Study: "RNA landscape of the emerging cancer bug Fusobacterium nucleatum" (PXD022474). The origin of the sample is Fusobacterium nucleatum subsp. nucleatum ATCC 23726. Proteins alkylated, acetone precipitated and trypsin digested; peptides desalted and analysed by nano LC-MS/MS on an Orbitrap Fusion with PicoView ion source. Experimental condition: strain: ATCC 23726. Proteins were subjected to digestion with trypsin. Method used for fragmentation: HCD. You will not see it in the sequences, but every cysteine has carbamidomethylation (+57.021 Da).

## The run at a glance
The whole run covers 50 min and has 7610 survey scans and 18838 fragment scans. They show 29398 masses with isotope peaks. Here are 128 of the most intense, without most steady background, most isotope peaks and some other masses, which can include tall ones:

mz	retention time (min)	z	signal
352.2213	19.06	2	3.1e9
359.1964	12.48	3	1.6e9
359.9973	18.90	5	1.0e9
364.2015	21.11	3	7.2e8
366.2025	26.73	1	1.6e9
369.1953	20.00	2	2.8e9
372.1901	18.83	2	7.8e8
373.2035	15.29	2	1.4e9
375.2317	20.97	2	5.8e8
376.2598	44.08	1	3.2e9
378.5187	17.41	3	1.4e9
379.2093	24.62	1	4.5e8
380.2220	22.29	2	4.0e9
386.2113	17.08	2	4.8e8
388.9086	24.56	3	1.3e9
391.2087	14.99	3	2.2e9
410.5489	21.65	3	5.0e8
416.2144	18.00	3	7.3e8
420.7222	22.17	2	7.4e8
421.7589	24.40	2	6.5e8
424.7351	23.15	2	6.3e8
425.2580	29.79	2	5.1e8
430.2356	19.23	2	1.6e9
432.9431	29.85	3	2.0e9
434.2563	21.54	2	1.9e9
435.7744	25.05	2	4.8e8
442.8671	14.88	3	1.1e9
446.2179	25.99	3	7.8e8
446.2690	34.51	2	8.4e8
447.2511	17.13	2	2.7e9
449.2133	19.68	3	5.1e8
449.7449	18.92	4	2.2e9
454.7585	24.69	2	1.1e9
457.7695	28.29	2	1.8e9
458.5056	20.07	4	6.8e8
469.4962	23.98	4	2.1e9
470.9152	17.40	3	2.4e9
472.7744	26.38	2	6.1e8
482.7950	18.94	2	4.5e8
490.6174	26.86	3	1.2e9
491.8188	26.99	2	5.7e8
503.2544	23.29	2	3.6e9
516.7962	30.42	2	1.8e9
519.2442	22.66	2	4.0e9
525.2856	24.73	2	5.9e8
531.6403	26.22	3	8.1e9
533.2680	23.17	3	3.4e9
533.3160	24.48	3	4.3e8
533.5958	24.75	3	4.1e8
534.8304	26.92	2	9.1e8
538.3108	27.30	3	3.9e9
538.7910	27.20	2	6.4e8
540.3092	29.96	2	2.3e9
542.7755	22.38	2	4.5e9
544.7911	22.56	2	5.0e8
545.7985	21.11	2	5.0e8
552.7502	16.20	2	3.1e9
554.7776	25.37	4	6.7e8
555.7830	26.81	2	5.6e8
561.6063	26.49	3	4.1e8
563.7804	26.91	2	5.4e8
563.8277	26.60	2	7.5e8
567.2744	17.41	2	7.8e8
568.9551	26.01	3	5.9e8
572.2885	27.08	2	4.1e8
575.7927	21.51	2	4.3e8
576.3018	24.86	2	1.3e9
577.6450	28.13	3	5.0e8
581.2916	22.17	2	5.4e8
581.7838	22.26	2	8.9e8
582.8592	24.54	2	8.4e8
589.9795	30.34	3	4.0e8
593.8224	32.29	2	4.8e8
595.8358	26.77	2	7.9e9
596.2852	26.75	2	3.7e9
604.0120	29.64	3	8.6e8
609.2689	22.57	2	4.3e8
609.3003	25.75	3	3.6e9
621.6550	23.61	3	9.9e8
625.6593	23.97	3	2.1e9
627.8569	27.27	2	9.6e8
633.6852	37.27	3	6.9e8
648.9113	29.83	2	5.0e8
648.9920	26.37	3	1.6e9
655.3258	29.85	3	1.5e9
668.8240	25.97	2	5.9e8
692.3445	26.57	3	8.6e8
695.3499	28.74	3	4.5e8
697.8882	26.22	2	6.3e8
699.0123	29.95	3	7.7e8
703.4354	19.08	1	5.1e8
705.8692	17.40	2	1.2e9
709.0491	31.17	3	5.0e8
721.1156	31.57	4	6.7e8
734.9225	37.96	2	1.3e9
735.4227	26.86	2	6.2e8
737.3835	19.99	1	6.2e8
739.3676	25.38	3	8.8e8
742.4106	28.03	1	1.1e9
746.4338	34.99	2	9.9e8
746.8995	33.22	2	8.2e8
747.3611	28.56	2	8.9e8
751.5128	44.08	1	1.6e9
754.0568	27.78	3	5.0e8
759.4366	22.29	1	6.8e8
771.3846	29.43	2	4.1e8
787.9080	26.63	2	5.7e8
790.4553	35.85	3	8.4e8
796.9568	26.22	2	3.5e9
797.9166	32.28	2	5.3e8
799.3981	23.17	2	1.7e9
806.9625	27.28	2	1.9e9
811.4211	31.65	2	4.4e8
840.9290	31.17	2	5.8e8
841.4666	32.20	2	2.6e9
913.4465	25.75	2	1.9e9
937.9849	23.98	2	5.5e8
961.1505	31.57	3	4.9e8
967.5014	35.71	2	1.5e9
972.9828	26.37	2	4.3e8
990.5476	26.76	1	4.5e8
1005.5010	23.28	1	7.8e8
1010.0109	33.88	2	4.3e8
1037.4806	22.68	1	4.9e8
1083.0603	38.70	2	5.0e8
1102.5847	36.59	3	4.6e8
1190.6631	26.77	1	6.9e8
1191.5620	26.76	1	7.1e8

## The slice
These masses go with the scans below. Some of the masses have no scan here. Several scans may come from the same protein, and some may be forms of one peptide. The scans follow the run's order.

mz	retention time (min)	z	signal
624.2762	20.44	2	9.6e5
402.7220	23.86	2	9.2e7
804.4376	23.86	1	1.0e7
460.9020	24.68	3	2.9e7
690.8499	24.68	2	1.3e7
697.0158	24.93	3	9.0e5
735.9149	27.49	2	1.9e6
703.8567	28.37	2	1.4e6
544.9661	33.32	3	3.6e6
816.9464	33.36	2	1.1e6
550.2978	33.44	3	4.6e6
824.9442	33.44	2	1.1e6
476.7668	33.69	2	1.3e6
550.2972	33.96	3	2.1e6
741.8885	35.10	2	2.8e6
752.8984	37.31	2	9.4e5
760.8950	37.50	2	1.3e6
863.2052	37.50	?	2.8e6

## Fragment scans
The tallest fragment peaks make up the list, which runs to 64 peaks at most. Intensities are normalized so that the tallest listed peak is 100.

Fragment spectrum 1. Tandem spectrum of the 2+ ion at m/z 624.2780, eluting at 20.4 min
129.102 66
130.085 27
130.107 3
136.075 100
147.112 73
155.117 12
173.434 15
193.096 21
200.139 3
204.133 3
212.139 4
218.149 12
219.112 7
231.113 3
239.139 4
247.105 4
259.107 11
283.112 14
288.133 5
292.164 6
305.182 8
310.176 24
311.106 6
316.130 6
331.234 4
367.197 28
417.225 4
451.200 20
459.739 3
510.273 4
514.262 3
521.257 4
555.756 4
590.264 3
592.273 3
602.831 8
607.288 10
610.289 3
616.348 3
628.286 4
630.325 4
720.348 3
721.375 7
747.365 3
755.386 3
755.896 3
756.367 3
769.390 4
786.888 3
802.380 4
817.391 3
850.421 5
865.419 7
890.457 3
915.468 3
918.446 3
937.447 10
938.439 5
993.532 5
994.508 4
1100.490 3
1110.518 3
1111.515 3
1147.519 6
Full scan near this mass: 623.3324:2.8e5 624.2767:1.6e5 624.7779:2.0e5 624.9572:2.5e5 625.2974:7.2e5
Top hit: M[Oxidation]YSELSSETGK
Match probability: 99%
Fragment assignments: y1-H2O at 129.102, y1-NH3 at 130.085, imm. Y at 136.075, y1 at 147.112, y2 at 204.133, b2-CH4SO at 247.105, a2 at 283.112, y3 at 305.182, b2 at 311.106, y5 at 521.257, y7 at 721.375, y8 at 850.421, y9 at 937.447

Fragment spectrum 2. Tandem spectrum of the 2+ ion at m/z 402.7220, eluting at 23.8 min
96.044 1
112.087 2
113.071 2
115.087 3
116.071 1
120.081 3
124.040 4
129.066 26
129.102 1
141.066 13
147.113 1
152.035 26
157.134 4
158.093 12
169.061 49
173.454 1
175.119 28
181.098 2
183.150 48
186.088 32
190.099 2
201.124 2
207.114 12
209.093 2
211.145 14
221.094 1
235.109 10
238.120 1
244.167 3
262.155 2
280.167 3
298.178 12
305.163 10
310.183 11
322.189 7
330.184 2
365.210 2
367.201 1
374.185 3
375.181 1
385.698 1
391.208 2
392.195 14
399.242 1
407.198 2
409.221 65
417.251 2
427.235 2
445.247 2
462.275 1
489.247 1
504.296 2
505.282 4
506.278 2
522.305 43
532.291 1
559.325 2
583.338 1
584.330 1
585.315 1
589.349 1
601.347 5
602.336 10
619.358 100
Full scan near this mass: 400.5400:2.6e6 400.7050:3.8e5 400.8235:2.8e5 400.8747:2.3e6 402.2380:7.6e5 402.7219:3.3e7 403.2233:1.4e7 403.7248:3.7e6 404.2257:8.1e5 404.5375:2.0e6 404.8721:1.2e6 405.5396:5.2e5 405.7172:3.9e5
Top hit: GQPISFR
Match probability: 99%
Fragment assignments: imm. R-NH3 at 112.087, imm. F at 120.081, a2 at 158.093, b2-NH3 at 169.061, y1 at 175.119, int(PI-CO) at 183.150, b2 at 186.088, int(IS) at 201.124, int(SF-CO) at 207.114, int(PI) at 211.145, int(SF) at 235.109, int(PIS-H2O) at 280.167, int(PIS) at 298.178, y2-NH3 at 305.163, y5²⁺ at 310.183, y2 at 322.189, y6-H2O²⁺ at 365.210, y3-H2O at 391.208, y3-NH3 at 392.195, y3 at 409.221, int(PISF) at 445.247, y4-H2O at 504.296, y4-NH3 at 505.282, y4 at 522.305, y5-H2O at 601.347, y5-NH3 at 602.336, y5 at 619.358

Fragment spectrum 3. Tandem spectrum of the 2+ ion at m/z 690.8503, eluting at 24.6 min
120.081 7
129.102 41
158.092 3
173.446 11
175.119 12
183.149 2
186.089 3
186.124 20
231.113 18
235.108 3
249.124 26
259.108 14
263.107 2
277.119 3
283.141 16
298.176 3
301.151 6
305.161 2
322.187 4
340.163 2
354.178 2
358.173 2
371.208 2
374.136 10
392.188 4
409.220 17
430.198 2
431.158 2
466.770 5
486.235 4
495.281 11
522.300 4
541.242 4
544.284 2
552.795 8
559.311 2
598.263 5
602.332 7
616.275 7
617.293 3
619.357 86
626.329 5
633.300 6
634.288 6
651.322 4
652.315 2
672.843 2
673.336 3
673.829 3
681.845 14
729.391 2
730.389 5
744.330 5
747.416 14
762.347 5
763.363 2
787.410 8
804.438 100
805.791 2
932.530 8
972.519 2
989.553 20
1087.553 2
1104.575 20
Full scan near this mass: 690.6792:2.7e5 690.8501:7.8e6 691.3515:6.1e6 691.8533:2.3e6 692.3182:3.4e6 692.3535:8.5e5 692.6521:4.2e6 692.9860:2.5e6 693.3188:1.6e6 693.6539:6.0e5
Compared with scan 2, this peptide measures about 576.26 Da heavier. The peaks in common include scan 2's y1, y2, y3, y4 and y5. Moved by the same mass: that scan's b2 to 762.347 (b7 here).
Top hit: EFDGKGQPISFR
Match probability: 99%
Fragment assignments: imm. F at 120.081, y1-NH3 at 158.092, y1 at 175.119, int(GQ) at 186.089, int(GK) at 186.124, int(SF) at 235.108, a2 at 249.124, b2-H2O at 259.108, b2 at 277.119, int(GQP) at 283.141, int(PIS) at 298.176, int(DGK) at 301.151, y2-NH3 at 305.161, y2 at 322.187, int(DGKG) at 358.173, b3-H2O at 374.136, y3 at 409.220, b8²⁺ at 430.198, b4-H2O at 431.158, y8²⁺ at 466.770, y9²⁺ at 495.281, y4 at 522.300, y10-NH3²⁺ at 544.284, y10²⁺ at 552.795, y5-NH3 at 602.332, b6-H2O at 616.275, y5 at 619.357, y11²⁺ at 626.329, b6 at 634.288, parent-H2O²⁺ at 681.845, y6-NH3 at 730.389, b7-H2O at 744.330, y6 at 747.416, b7 at 762.347, y7-NH3 at 787.410, y7 at 804.438, y8 at 932.530, y9-NH3 at 972.519, y9 at 989.553, y10-NH3 at 1087.553, y10 at 1104.575

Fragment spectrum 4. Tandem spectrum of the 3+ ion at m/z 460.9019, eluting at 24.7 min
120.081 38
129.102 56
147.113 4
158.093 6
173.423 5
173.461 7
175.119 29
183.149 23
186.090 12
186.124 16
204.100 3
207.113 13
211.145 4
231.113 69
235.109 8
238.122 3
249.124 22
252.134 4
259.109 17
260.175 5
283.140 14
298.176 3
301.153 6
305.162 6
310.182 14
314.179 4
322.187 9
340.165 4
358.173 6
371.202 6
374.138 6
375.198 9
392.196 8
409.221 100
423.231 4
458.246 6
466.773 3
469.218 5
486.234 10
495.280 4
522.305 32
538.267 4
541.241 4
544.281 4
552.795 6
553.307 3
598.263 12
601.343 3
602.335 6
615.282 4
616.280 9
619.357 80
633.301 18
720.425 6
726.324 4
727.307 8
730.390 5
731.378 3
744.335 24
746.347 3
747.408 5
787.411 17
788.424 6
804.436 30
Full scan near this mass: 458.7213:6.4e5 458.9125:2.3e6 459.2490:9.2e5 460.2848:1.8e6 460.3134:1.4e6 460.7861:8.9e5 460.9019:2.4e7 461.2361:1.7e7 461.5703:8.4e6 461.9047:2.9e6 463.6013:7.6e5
Same neutral mass as scan 3, in a different charge state and at about the same time. Shared peaks include that scan's y3, y4, y5, y6, y7, y8²⁺, y9²⁺ and y10²⁺.
Top hit: EFDGKGQPISFR
Match probability: 99%
Fragment assignments: imm. F at 120.081, y1-NH3 at 158.093, y1 at 175.119, int(PI-CO) at 183.149, int(GK) at 186.124, int(SF-CO) at 207.113, int(PI) at 211.145, int(SF) at 235.109, a2 at 249.124, b2-H2O at 259.109, int(GQP) at 283.140, int(PIS) at 298.176, int(DGK) at 301.153, y2-NH3 at 305.162, y5²⁺ at 310.182, y2 at 322.187, int(DGKG) at 358.173, int(GKGQ) at 371.202, b3-H2O at 374.138, y3-NH3 at 392.196, y3 at 409.221, y8²⁺ at 466.773, y9²⁺ at 495.280, y4 at 522.305, y10-NH3²⁺ at 544.281, y10²⁺ at 552.795, y5-H2O at 601.343, y5-NH3 at 602.335, b6-H2O at 616.280, y5 at 619.357, y6-NH3 at 730.390, b7-H2O at 744.335, y6 at 747.408, y7-NH3 at 787.411, y7 at 804.436

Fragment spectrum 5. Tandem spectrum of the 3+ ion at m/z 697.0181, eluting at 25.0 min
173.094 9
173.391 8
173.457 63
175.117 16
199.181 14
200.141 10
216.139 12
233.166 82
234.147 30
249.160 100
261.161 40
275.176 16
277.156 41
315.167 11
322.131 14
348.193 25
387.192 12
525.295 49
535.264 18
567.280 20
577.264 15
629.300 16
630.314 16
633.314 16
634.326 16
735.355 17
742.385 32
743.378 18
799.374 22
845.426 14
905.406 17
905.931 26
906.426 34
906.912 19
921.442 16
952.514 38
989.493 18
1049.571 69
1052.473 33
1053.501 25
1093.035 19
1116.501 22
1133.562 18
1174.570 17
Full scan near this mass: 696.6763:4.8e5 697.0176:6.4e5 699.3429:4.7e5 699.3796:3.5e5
Top hit: GKEYTVSQM[Oxidation]PPLLQNPDR
Match probability: 90%
Fragment assignments: y1 at 175.117, b3 at 315.167, y3 at 387.192, y9²⁺ at 525.295, y5 at 629.300, y6 at 742.385, y8 at 952.514, y9 at 1049.571

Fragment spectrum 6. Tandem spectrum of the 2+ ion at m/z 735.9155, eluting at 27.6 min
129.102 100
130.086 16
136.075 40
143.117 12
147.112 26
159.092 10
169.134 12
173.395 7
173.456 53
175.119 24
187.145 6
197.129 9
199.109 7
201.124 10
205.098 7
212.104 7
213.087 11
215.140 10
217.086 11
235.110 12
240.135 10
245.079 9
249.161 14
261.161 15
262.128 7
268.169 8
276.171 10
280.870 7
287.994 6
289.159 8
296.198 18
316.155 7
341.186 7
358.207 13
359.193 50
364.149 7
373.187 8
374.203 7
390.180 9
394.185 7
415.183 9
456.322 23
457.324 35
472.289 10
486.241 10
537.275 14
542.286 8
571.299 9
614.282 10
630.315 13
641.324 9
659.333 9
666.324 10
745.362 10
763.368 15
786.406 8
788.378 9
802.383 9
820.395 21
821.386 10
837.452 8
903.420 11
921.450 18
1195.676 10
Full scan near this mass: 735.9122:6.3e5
Top hit: unassigned

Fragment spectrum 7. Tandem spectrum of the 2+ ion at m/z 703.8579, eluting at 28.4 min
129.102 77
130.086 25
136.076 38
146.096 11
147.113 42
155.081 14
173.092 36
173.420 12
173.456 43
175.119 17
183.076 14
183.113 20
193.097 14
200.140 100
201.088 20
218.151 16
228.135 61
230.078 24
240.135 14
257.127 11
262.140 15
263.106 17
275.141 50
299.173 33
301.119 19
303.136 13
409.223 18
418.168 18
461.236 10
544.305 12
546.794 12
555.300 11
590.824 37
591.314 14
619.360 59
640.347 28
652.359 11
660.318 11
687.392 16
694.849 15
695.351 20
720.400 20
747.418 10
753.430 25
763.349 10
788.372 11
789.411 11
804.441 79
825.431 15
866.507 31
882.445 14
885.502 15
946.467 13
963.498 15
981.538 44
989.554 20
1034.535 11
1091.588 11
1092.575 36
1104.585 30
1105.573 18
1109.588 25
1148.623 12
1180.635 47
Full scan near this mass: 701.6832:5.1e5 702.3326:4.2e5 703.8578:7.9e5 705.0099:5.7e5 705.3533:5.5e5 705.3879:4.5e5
Relative to scan 3, this peptide measures about 26.02 Da heavier. Shared peaks include that scan's y1, y3, y5, y6, y7, y9 and y10. Moved by the same mass: scan 3's b2 to 303.136, b7 to 788.372.
Top hit: [Delta:H(2)C(2)]-EFDGKGQPISFR
Match probability: 85%
Fragment assignments: y1 at 175.119, a2 at 275.141, b2 at 303.136, y3 at 409.223, b3 at 418.168, y5 at 619.360, parent-H2O²⁺ at 694.849, parent-NH3²⁺ at 695.351, y6 at 747.418, b7 at 788.372, y7 at 804.441, y9 at 989.554, y10 at 1104.585

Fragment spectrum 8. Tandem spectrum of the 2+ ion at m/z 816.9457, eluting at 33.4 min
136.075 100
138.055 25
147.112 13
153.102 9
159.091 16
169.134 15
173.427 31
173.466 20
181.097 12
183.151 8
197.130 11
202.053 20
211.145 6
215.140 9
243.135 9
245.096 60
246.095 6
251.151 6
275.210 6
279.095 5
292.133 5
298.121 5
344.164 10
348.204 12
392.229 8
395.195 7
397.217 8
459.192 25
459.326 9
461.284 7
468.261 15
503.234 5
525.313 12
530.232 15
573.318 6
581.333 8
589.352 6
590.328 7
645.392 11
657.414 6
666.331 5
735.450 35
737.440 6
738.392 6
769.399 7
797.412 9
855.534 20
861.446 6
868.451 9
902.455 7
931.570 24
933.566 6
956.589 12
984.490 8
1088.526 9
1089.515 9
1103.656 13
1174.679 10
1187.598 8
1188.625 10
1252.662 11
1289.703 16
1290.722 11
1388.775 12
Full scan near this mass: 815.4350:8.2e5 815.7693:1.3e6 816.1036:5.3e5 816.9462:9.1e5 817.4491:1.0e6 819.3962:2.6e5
Top hit: [Delta:H(2)C(2)]-AM[Oxidation]VDAFTPIWALKK
Match probability: 90%
Fragment assignments: y1 at 147.112, imm. W at 159.091, b2-CH4SO at 181.097, b2 at 245.096, y2 at 275.210, b3 at 344.164, b4 at 459.192, y4 at 459.326, int(PIWA) at 468.261, b5 at 530.232, y7 at 855.534, y8 at 956.589, y9 at 1103.656, y10 at 1174.679, y11 at 1289.703, y12 at 1388.775

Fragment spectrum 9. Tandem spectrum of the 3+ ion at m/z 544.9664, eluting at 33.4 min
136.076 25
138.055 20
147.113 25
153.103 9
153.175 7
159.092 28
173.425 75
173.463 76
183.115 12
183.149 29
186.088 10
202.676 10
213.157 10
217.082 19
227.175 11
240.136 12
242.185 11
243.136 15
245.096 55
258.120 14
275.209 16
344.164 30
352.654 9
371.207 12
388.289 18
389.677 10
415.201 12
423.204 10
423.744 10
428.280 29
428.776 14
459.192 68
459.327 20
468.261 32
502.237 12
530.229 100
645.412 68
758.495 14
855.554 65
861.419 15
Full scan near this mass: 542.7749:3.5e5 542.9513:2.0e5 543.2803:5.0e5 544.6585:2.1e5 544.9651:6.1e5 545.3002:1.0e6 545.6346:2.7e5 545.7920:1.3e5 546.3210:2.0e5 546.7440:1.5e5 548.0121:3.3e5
The same neutral mass as scan 8, at another charge and at about the same time. The peaks in common include that scan's b2, b3, b4, b5, y1, y2, y4 and y7.
Top hit: [Delta:H(2)C(2)]-AM[Oxidation]VDAFTPIWALKK
Match probability: 90%
Fragment assignments: y1 at 147.113, imm. W at 159.092, int(LK) at 242.185, b2 at 245.096, y2 at 275.209, b3 at 344.164, int(IWA) at 371.207, y3 at 388.289, y7²⁺ at 428.280, b4 at 459.192, y4 at 459.327, int(PIWA) at 468.261, a5 at 502.237, b5 at 530.229, y5 at 645.412, y6 at 758.495, y7 at 855.554

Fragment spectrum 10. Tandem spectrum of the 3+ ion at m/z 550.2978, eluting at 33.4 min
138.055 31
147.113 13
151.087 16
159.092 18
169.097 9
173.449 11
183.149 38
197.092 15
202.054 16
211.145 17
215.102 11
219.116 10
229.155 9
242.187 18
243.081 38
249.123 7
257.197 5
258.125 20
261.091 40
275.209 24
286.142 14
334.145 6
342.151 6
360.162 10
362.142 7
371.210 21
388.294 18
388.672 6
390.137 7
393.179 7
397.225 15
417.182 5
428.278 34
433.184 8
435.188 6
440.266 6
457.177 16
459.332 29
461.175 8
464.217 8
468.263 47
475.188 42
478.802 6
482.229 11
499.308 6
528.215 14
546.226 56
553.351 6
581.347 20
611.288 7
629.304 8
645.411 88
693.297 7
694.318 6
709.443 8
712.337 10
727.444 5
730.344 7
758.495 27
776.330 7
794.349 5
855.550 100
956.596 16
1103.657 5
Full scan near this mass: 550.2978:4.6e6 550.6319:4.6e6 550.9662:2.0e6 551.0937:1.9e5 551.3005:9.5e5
Relative to scan 9, this peptide measures about 15.99 Da heavier. The peaks in common include that scan's y1, y2, y3, y4, y5, y6, y7 and y7²⁺. Moved by the same mass: that scan's b2 to 261.091, b3 to 360.162, b4 to 475.188, b5 to 546.226.
Top hit: [Acetyl]-AM[Oxidation]VDAFTPIWALKK
Match probability: 90%
Fragment assignments: y1 at 147.113, imm. W at 159.092, int(PI-CO) at 183.149, b2-CH4SO at 197.092, int(PI) at 211.145, int(VD) at 215.102, int(AF) at 219.116, int(LK) at 242.187, b2-H2O at 243.081, int(FT) at 249.123, y2-H2O at 257.197, int(WA) at 258.125, b2 at 261.091, y2 at 275.209, int(VDA) at 286.142, b3-H2O at 342.151, b3 at 360.162, int(M[Oxidation]VD) at 362.142, int(IWA) at 371.210, y3 at 388.294, int(PIW) at 397.225, y7²⁺ at 428.278, int(DAFT) at 435.188, b4-H2O at 457.177, y4 at 459.332, int(PIWA) at 468.263, b4 at 475.188, y8²⁺ at 478.802, b5-CH4SO at 482.229, int(WALK) at 499.308, b5-H2O at 528.215, b5 at 546.226, int(PIWAL) at 581.347, y5 at 645.411, b6 at 693.297, int(PIWALK) at 709.443, b7-CH4SO at 730.344, y6 at 758.495, b7-H2O at 776.330, b7 at 794.349, y7 at 855.550, y8 at 956.596, y9 at 1103.657

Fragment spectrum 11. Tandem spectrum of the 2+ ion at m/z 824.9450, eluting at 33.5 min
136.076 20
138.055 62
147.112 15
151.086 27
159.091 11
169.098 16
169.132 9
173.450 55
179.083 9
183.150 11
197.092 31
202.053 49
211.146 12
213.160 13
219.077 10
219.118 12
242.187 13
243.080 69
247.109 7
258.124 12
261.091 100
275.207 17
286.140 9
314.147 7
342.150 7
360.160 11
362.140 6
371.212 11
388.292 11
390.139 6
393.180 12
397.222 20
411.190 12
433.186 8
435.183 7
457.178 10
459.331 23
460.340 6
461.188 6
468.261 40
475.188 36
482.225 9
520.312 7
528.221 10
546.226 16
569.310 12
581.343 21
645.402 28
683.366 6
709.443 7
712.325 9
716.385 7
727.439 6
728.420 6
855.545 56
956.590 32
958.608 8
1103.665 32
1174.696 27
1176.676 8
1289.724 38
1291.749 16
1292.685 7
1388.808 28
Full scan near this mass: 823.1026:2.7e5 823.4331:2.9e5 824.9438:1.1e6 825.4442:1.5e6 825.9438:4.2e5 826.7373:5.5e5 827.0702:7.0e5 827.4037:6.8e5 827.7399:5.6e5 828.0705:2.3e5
The same neutral mass as scan 10, at another charge and at about the same time. Shared peaks include scan 10's y1, y2, y3, y4, y5, y7, y8 and y9.
Top hit: [Acetyl]-AM[Oxidation]VDAFTPIWALKK
Match probability: 85%
Fragment assignments: y1 at 147.112, imm. W at 159.091, int(PI-CO) at 183.150, b2-CH4SO at 197.092, int(PI) at 211.146, int(M[Oxidation]V-CO) at 219.118, int(LK) at 242.187, b2-H2O at 243.080, int(M[Oxidation]V) at 247.109, int(WA) at 258.124, b2 at 261.091, y2 at 275.207, int(VDA) at 286.140, b3-H2O at 342.150, b3 at 360.160, int(M[Oxidation]VD) at 362.140, y3 at 388.292, int(PIW) at 397.222, b4-CH4SO at 411.190, b4-H2O at 457.178, y4 at 459.331, int(PIWA) at 468.261, b4 at 475.188, b5-CH4SO at 482.225, b5-H2O at 528.221, b5 at 546.226, int(PIWAL) at 581.343, y5 at 645.402, int(PIWALK) at 709.443, y7 at 855.545, y8 at 956.590, y9 at 1103.665, y10 at 1174.696, y11 at 1289.724, y12 at 1388.808

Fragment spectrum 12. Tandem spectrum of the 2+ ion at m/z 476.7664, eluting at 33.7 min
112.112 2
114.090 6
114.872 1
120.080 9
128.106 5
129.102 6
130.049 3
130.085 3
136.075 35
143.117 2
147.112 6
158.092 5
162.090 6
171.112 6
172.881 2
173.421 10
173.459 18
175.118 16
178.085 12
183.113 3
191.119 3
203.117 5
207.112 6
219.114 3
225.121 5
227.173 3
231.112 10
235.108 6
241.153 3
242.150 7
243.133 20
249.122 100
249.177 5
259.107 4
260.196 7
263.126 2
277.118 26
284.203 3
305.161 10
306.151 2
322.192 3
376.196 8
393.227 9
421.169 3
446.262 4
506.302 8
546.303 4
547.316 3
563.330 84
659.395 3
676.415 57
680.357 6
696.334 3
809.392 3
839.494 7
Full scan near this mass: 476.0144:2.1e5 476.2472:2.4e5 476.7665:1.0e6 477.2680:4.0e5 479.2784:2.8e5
Top hit: EFLRM[Oxidation]IK
Match probability: 95%
Fragment assignments: imm. F at 120.080, y1-H2O at 129.102, y1-NH3 at 130.085, y1 at 147.112, a2 at 249.122, b2-H2O at 259.107, y2 at 260.196, b2 at 277.118, b4 at 546.303, y4 at 563.330, y5-NH3 at 659.395, y5 at 676.415

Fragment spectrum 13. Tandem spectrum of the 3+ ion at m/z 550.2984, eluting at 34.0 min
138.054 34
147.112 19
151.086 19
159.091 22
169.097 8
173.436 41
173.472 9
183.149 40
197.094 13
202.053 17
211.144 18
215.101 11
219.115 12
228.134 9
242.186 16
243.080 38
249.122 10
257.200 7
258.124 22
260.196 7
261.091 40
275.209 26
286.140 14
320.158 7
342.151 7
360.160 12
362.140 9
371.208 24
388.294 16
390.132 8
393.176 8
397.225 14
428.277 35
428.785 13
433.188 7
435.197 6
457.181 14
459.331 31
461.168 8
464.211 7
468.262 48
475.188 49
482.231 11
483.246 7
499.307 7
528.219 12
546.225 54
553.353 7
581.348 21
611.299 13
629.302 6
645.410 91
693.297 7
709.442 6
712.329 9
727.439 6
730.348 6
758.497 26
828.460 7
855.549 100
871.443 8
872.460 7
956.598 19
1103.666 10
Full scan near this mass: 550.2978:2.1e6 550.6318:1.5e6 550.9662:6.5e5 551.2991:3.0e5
The same precursor as scan 10. The peaks in common include that scan's y3, y4, y5, y6, y7, y7²⁺, y8 and y9.
Top hit: [Acetyl]-AM[Oxidation]VDAFTPIWALKK
Match probability: 90%
Fragment assignments: y1 at 147.112, imm. W at 159.091, int(PI-CO) at 183.149, b2-CH4SO at 197.094, int(PI) at 211.144, int(AF) at 219.115, int(LK) at 242.186, b2-H2O at 243.080, int(FT) at 249.122, y2-H2O at 257.200, int(WA) at 258.124, b2 at 261.091, y2 at 275.209, int(VDA) at 286.140, b3-H2O at 342.151, b3 at 360.160, int(M[Oxidation]VD) at 362.140, int(IWA) at 371.208, y3 at 388.294, int(PIW) at 397.225, y7²⁺ at 428.277, b4-H2O at 457.181, y4 at 459.331, int(PIWA) at 468.262, b4 at 475.188, int(WALK) at 499.307, b5-H2O at 528.219, b5 at 546.225, int(PIWAL) at 581.348, y5 at 645.410, b6 at 693.297, int(PIWALK) at 709.442, b7-CH4SO at 730.348, y6 at 758.497, y7 at 855.549, y8 at 956.598, y9 at 1103.666

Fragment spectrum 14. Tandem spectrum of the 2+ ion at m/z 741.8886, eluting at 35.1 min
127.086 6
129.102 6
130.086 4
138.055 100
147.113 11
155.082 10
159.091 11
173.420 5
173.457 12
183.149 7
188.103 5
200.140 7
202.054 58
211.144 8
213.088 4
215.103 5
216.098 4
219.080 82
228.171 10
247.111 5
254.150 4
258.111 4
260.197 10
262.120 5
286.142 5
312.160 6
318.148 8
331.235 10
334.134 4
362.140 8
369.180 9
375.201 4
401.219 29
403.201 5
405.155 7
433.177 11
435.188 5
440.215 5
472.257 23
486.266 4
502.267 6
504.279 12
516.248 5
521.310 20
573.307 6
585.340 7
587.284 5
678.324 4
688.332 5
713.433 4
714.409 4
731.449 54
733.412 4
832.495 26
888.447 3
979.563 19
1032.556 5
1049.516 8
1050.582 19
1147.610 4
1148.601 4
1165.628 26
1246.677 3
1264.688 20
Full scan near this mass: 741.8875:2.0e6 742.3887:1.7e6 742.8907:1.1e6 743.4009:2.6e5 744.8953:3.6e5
Top hit: AM[Oxidation]VDAFTPIW[Trp->Kynurenin]ALK
Match probability: 90%
Fragment assignments: y1-H2O at 129.102, y1-NH3 at 130.086, y1 at 147.113, b2-CH4SO at 155.082, imm. W at 159.091, int(PI-CO) at 183.149, int(PI) at 211.144, int(VD) at 215.103, b2 at 219.080, int(M[Oxidation]V) at 247.111, b3-CH4SO at 254.150, y2 at 260.197, int(W[Trp->Kynurenin]A) at 262.120, int(VDA) at 286.142, b3 at 318.148, y3 at 331.235, int(M[Oxidation]VD) at 362.140, b4-CH4SO at 369.180, int(IW[Trp->Kynurenin]A) at 375.201, int(PIW[Trp->Kynurenin]) at 401.219, b4 at 433.177, int(DAFT) at 435.188, b5-CH4SO at 440.215, int(PIW[Trp->Kynurenin]A) at 472.257, int(TPIW[Trp->Kynurenin]) at 502.267, y4-NH3 at 504.279, y4 at 521.310, int(PIW[Trp->Kynurenin]AL) at 585.340, b6-CH4SO at 587.284, b7-CH4SO at 688.332, y6 at 731.449, y7 at 832.495, y8 at 979.563, y10-H2O at 1147.610, y10-NH3 at 1148.601, y10 at 1165.628, y11-H2O at 1246.677, y11 at 1264.688

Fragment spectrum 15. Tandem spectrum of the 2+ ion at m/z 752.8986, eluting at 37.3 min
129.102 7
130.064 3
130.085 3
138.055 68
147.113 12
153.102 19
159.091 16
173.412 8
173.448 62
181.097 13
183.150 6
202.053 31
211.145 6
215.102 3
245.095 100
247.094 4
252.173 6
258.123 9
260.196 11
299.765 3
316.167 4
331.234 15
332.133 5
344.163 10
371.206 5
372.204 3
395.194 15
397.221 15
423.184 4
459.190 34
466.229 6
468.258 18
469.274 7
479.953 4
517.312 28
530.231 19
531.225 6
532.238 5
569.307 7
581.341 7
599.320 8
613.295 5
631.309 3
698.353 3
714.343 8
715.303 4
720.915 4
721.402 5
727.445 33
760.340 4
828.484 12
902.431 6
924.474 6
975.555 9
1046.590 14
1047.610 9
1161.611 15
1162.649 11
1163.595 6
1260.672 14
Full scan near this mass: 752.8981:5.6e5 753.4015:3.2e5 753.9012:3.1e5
Compared with scan 8, this peptide measures about 128.09 Da lighter. The peaks in common include scan 8's b2, b3, b4, b5 and y1. Moved by the same mass: scan 8's y4 to 331.234 (y3 here), y7 to 727.445 (y6 here), y8 to 828.484 (y7 here), y9 to 975.555 (y8 here), y10 to 1046.590 (y9 here).
Top hit: [Delta:H(2)C(2)]-AM[Oxidation]VDAFTPIWALK
Match probability: 90%
Fragment assignments: y1-H2O at 129.102, y1-NH3 at 130.085, y1 at 147.113, imm. W at 159.091, b2-CH4SO at 181.097, int(PI-CO) at 183.150, int(PI) at 211.145, int(VD) at 215.102, b2 at 245.095, int(WA) at 258.123, y2 at 260.196, a3 at 316.167, y3 at 331.234, b3 at 344.163, int(IWA) at 371.206, b4-CH4SO at 395.194, int(PIW) at 397.221, b4 at 459.190, b5-CH4SO at 466.229, int(PIWA) at 468.258, y4 at 517.312, b5 at 530.231, int(PIWAL) at 581.341, b6-CH4SO at 613.295, b7-CH4SO at 714.343, y6 at 727.445, b7-H2O at 760.340, y7 at 828.484, y8 at 975.555, y9 at 1046.590, y10 at 1161.611

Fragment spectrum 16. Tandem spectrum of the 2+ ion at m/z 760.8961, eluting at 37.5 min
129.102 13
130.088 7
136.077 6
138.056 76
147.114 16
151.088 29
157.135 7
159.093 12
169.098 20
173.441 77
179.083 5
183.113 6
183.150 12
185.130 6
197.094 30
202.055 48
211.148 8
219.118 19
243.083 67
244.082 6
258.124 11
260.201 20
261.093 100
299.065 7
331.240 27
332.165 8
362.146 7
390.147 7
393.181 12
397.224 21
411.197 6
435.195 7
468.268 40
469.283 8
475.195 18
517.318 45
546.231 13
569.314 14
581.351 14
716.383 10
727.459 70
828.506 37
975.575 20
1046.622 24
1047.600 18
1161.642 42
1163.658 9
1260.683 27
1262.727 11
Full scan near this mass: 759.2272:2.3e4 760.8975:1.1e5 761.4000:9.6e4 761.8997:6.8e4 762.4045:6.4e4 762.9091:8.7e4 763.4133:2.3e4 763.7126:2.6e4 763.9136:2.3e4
Compared with scan 10, this peptide measures about 128.09 Da lighter. The peaks in common include that scan's b2, b4, b5 and y1. Shifted by that mass: that scan's y3 to 260.201 (y2 here), y4 to 331.240 (y3 here), y5 to 517.318 (y4 here), y7 to 727.459 (y6 here), y8 to 828.506 (y7 here).
Top hit: [Acetyl]-AM[Oxidation]VDAFTPIWALK
Match probability: 90%
Fragment assignments: y1-H2O at 129.102, y1-NH3 at 130.088, y1 at 147.114, int(AL-CO) at 157.135, imm. W at 159.093, int(PI-CO) at 183.150, int(AL) at 185.130, b2-CH4SO at 197.094, int(PI) at 211.148, b2-H2O at 243.083, y2 at 260.201, b2 at 261.093, y3 at 331.240, a3 at 332.165, int(DAFT) at 435.195, int(PIWA) at 468.268, b4 at 475.195, y4 at 517.318, b5 at 546.231, int(PIWAL) at 581.351, y6 at 727.459, y7 at 828.506, y8 at 975.575, y9 at 1046.622, y10 at 1161.642

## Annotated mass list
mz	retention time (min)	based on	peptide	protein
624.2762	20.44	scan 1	M[Oxidation]YSELSSETGK	Oligoendopeptidase, M3 family (D5RCF2)
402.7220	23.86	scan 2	GQPISFR	gluD
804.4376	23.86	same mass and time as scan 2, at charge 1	GQPISFR	gluD
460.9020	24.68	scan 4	EFDGKGQPISFR	gluD
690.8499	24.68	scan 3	EFDGKGQPISFR	gluD
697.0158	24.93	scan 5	GKEYTVSQM[Oxidation]PPLLQNPDR	Oligoendopeptidase, M3 family (D5RCF2)
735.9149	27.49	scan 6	unlabelled	-
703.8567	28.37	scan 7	[Delta:H(2)C(2)]-EFDGKGQPISFR	gluD
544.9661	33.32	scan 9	[Delta:H(2)C(2)]-AM[Oxidation]VDAFTPIWALKK	gluD
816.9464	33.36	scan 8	[Delta:H(2)C(2)]-AM[Oxidation]VDAFTPIWALKK	gluD
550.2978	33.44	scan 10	[Acetyl]-AM[Oxidation]VDAFTPIWALKK	gluD
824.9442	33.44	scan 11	[Acetyl]-AM[Oxidation]VDAFTPIWALKK	gluD
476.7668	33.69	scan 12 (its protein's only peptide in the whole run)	EFLRM[Oxidation]IK	Pyridoxamine 5'-phosphate oxidase family protein (A0A3P1VMI4) (rests on one peptide)
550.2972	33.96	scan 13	[Acetyl]-AM[Oxidation]VDAFTPIWALKK	gluD
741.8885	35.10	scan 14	AM[Oxidation]VDAFTPIW[Trp->Kynurenin]ALK	gluD
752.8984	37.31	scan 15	[Delta:H(2)C(2)]-AM[Oxidation]VDAFTPIWALK	gluD
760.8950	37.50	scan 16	[Acetyl]-AM[Oxidation]VDAFTPIWALK	gluD
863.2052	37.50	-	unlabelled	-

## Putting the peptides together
- Scans 1 and 5: 2 peptides of Oligoendopeptidase, M3 family (HMPREF0397_0887, D5RCF2). These scans cover residues 153-170 and 293-303 of its 559 residues.
- Scans 2, 3, 4, 7, 8, 9, 10, 11, 13, 14, 15 and 16: 4 peptides of Glutamate dehydrogenase (gluD, D5RE87). These scans cover residues 379-404 of its 425 residues.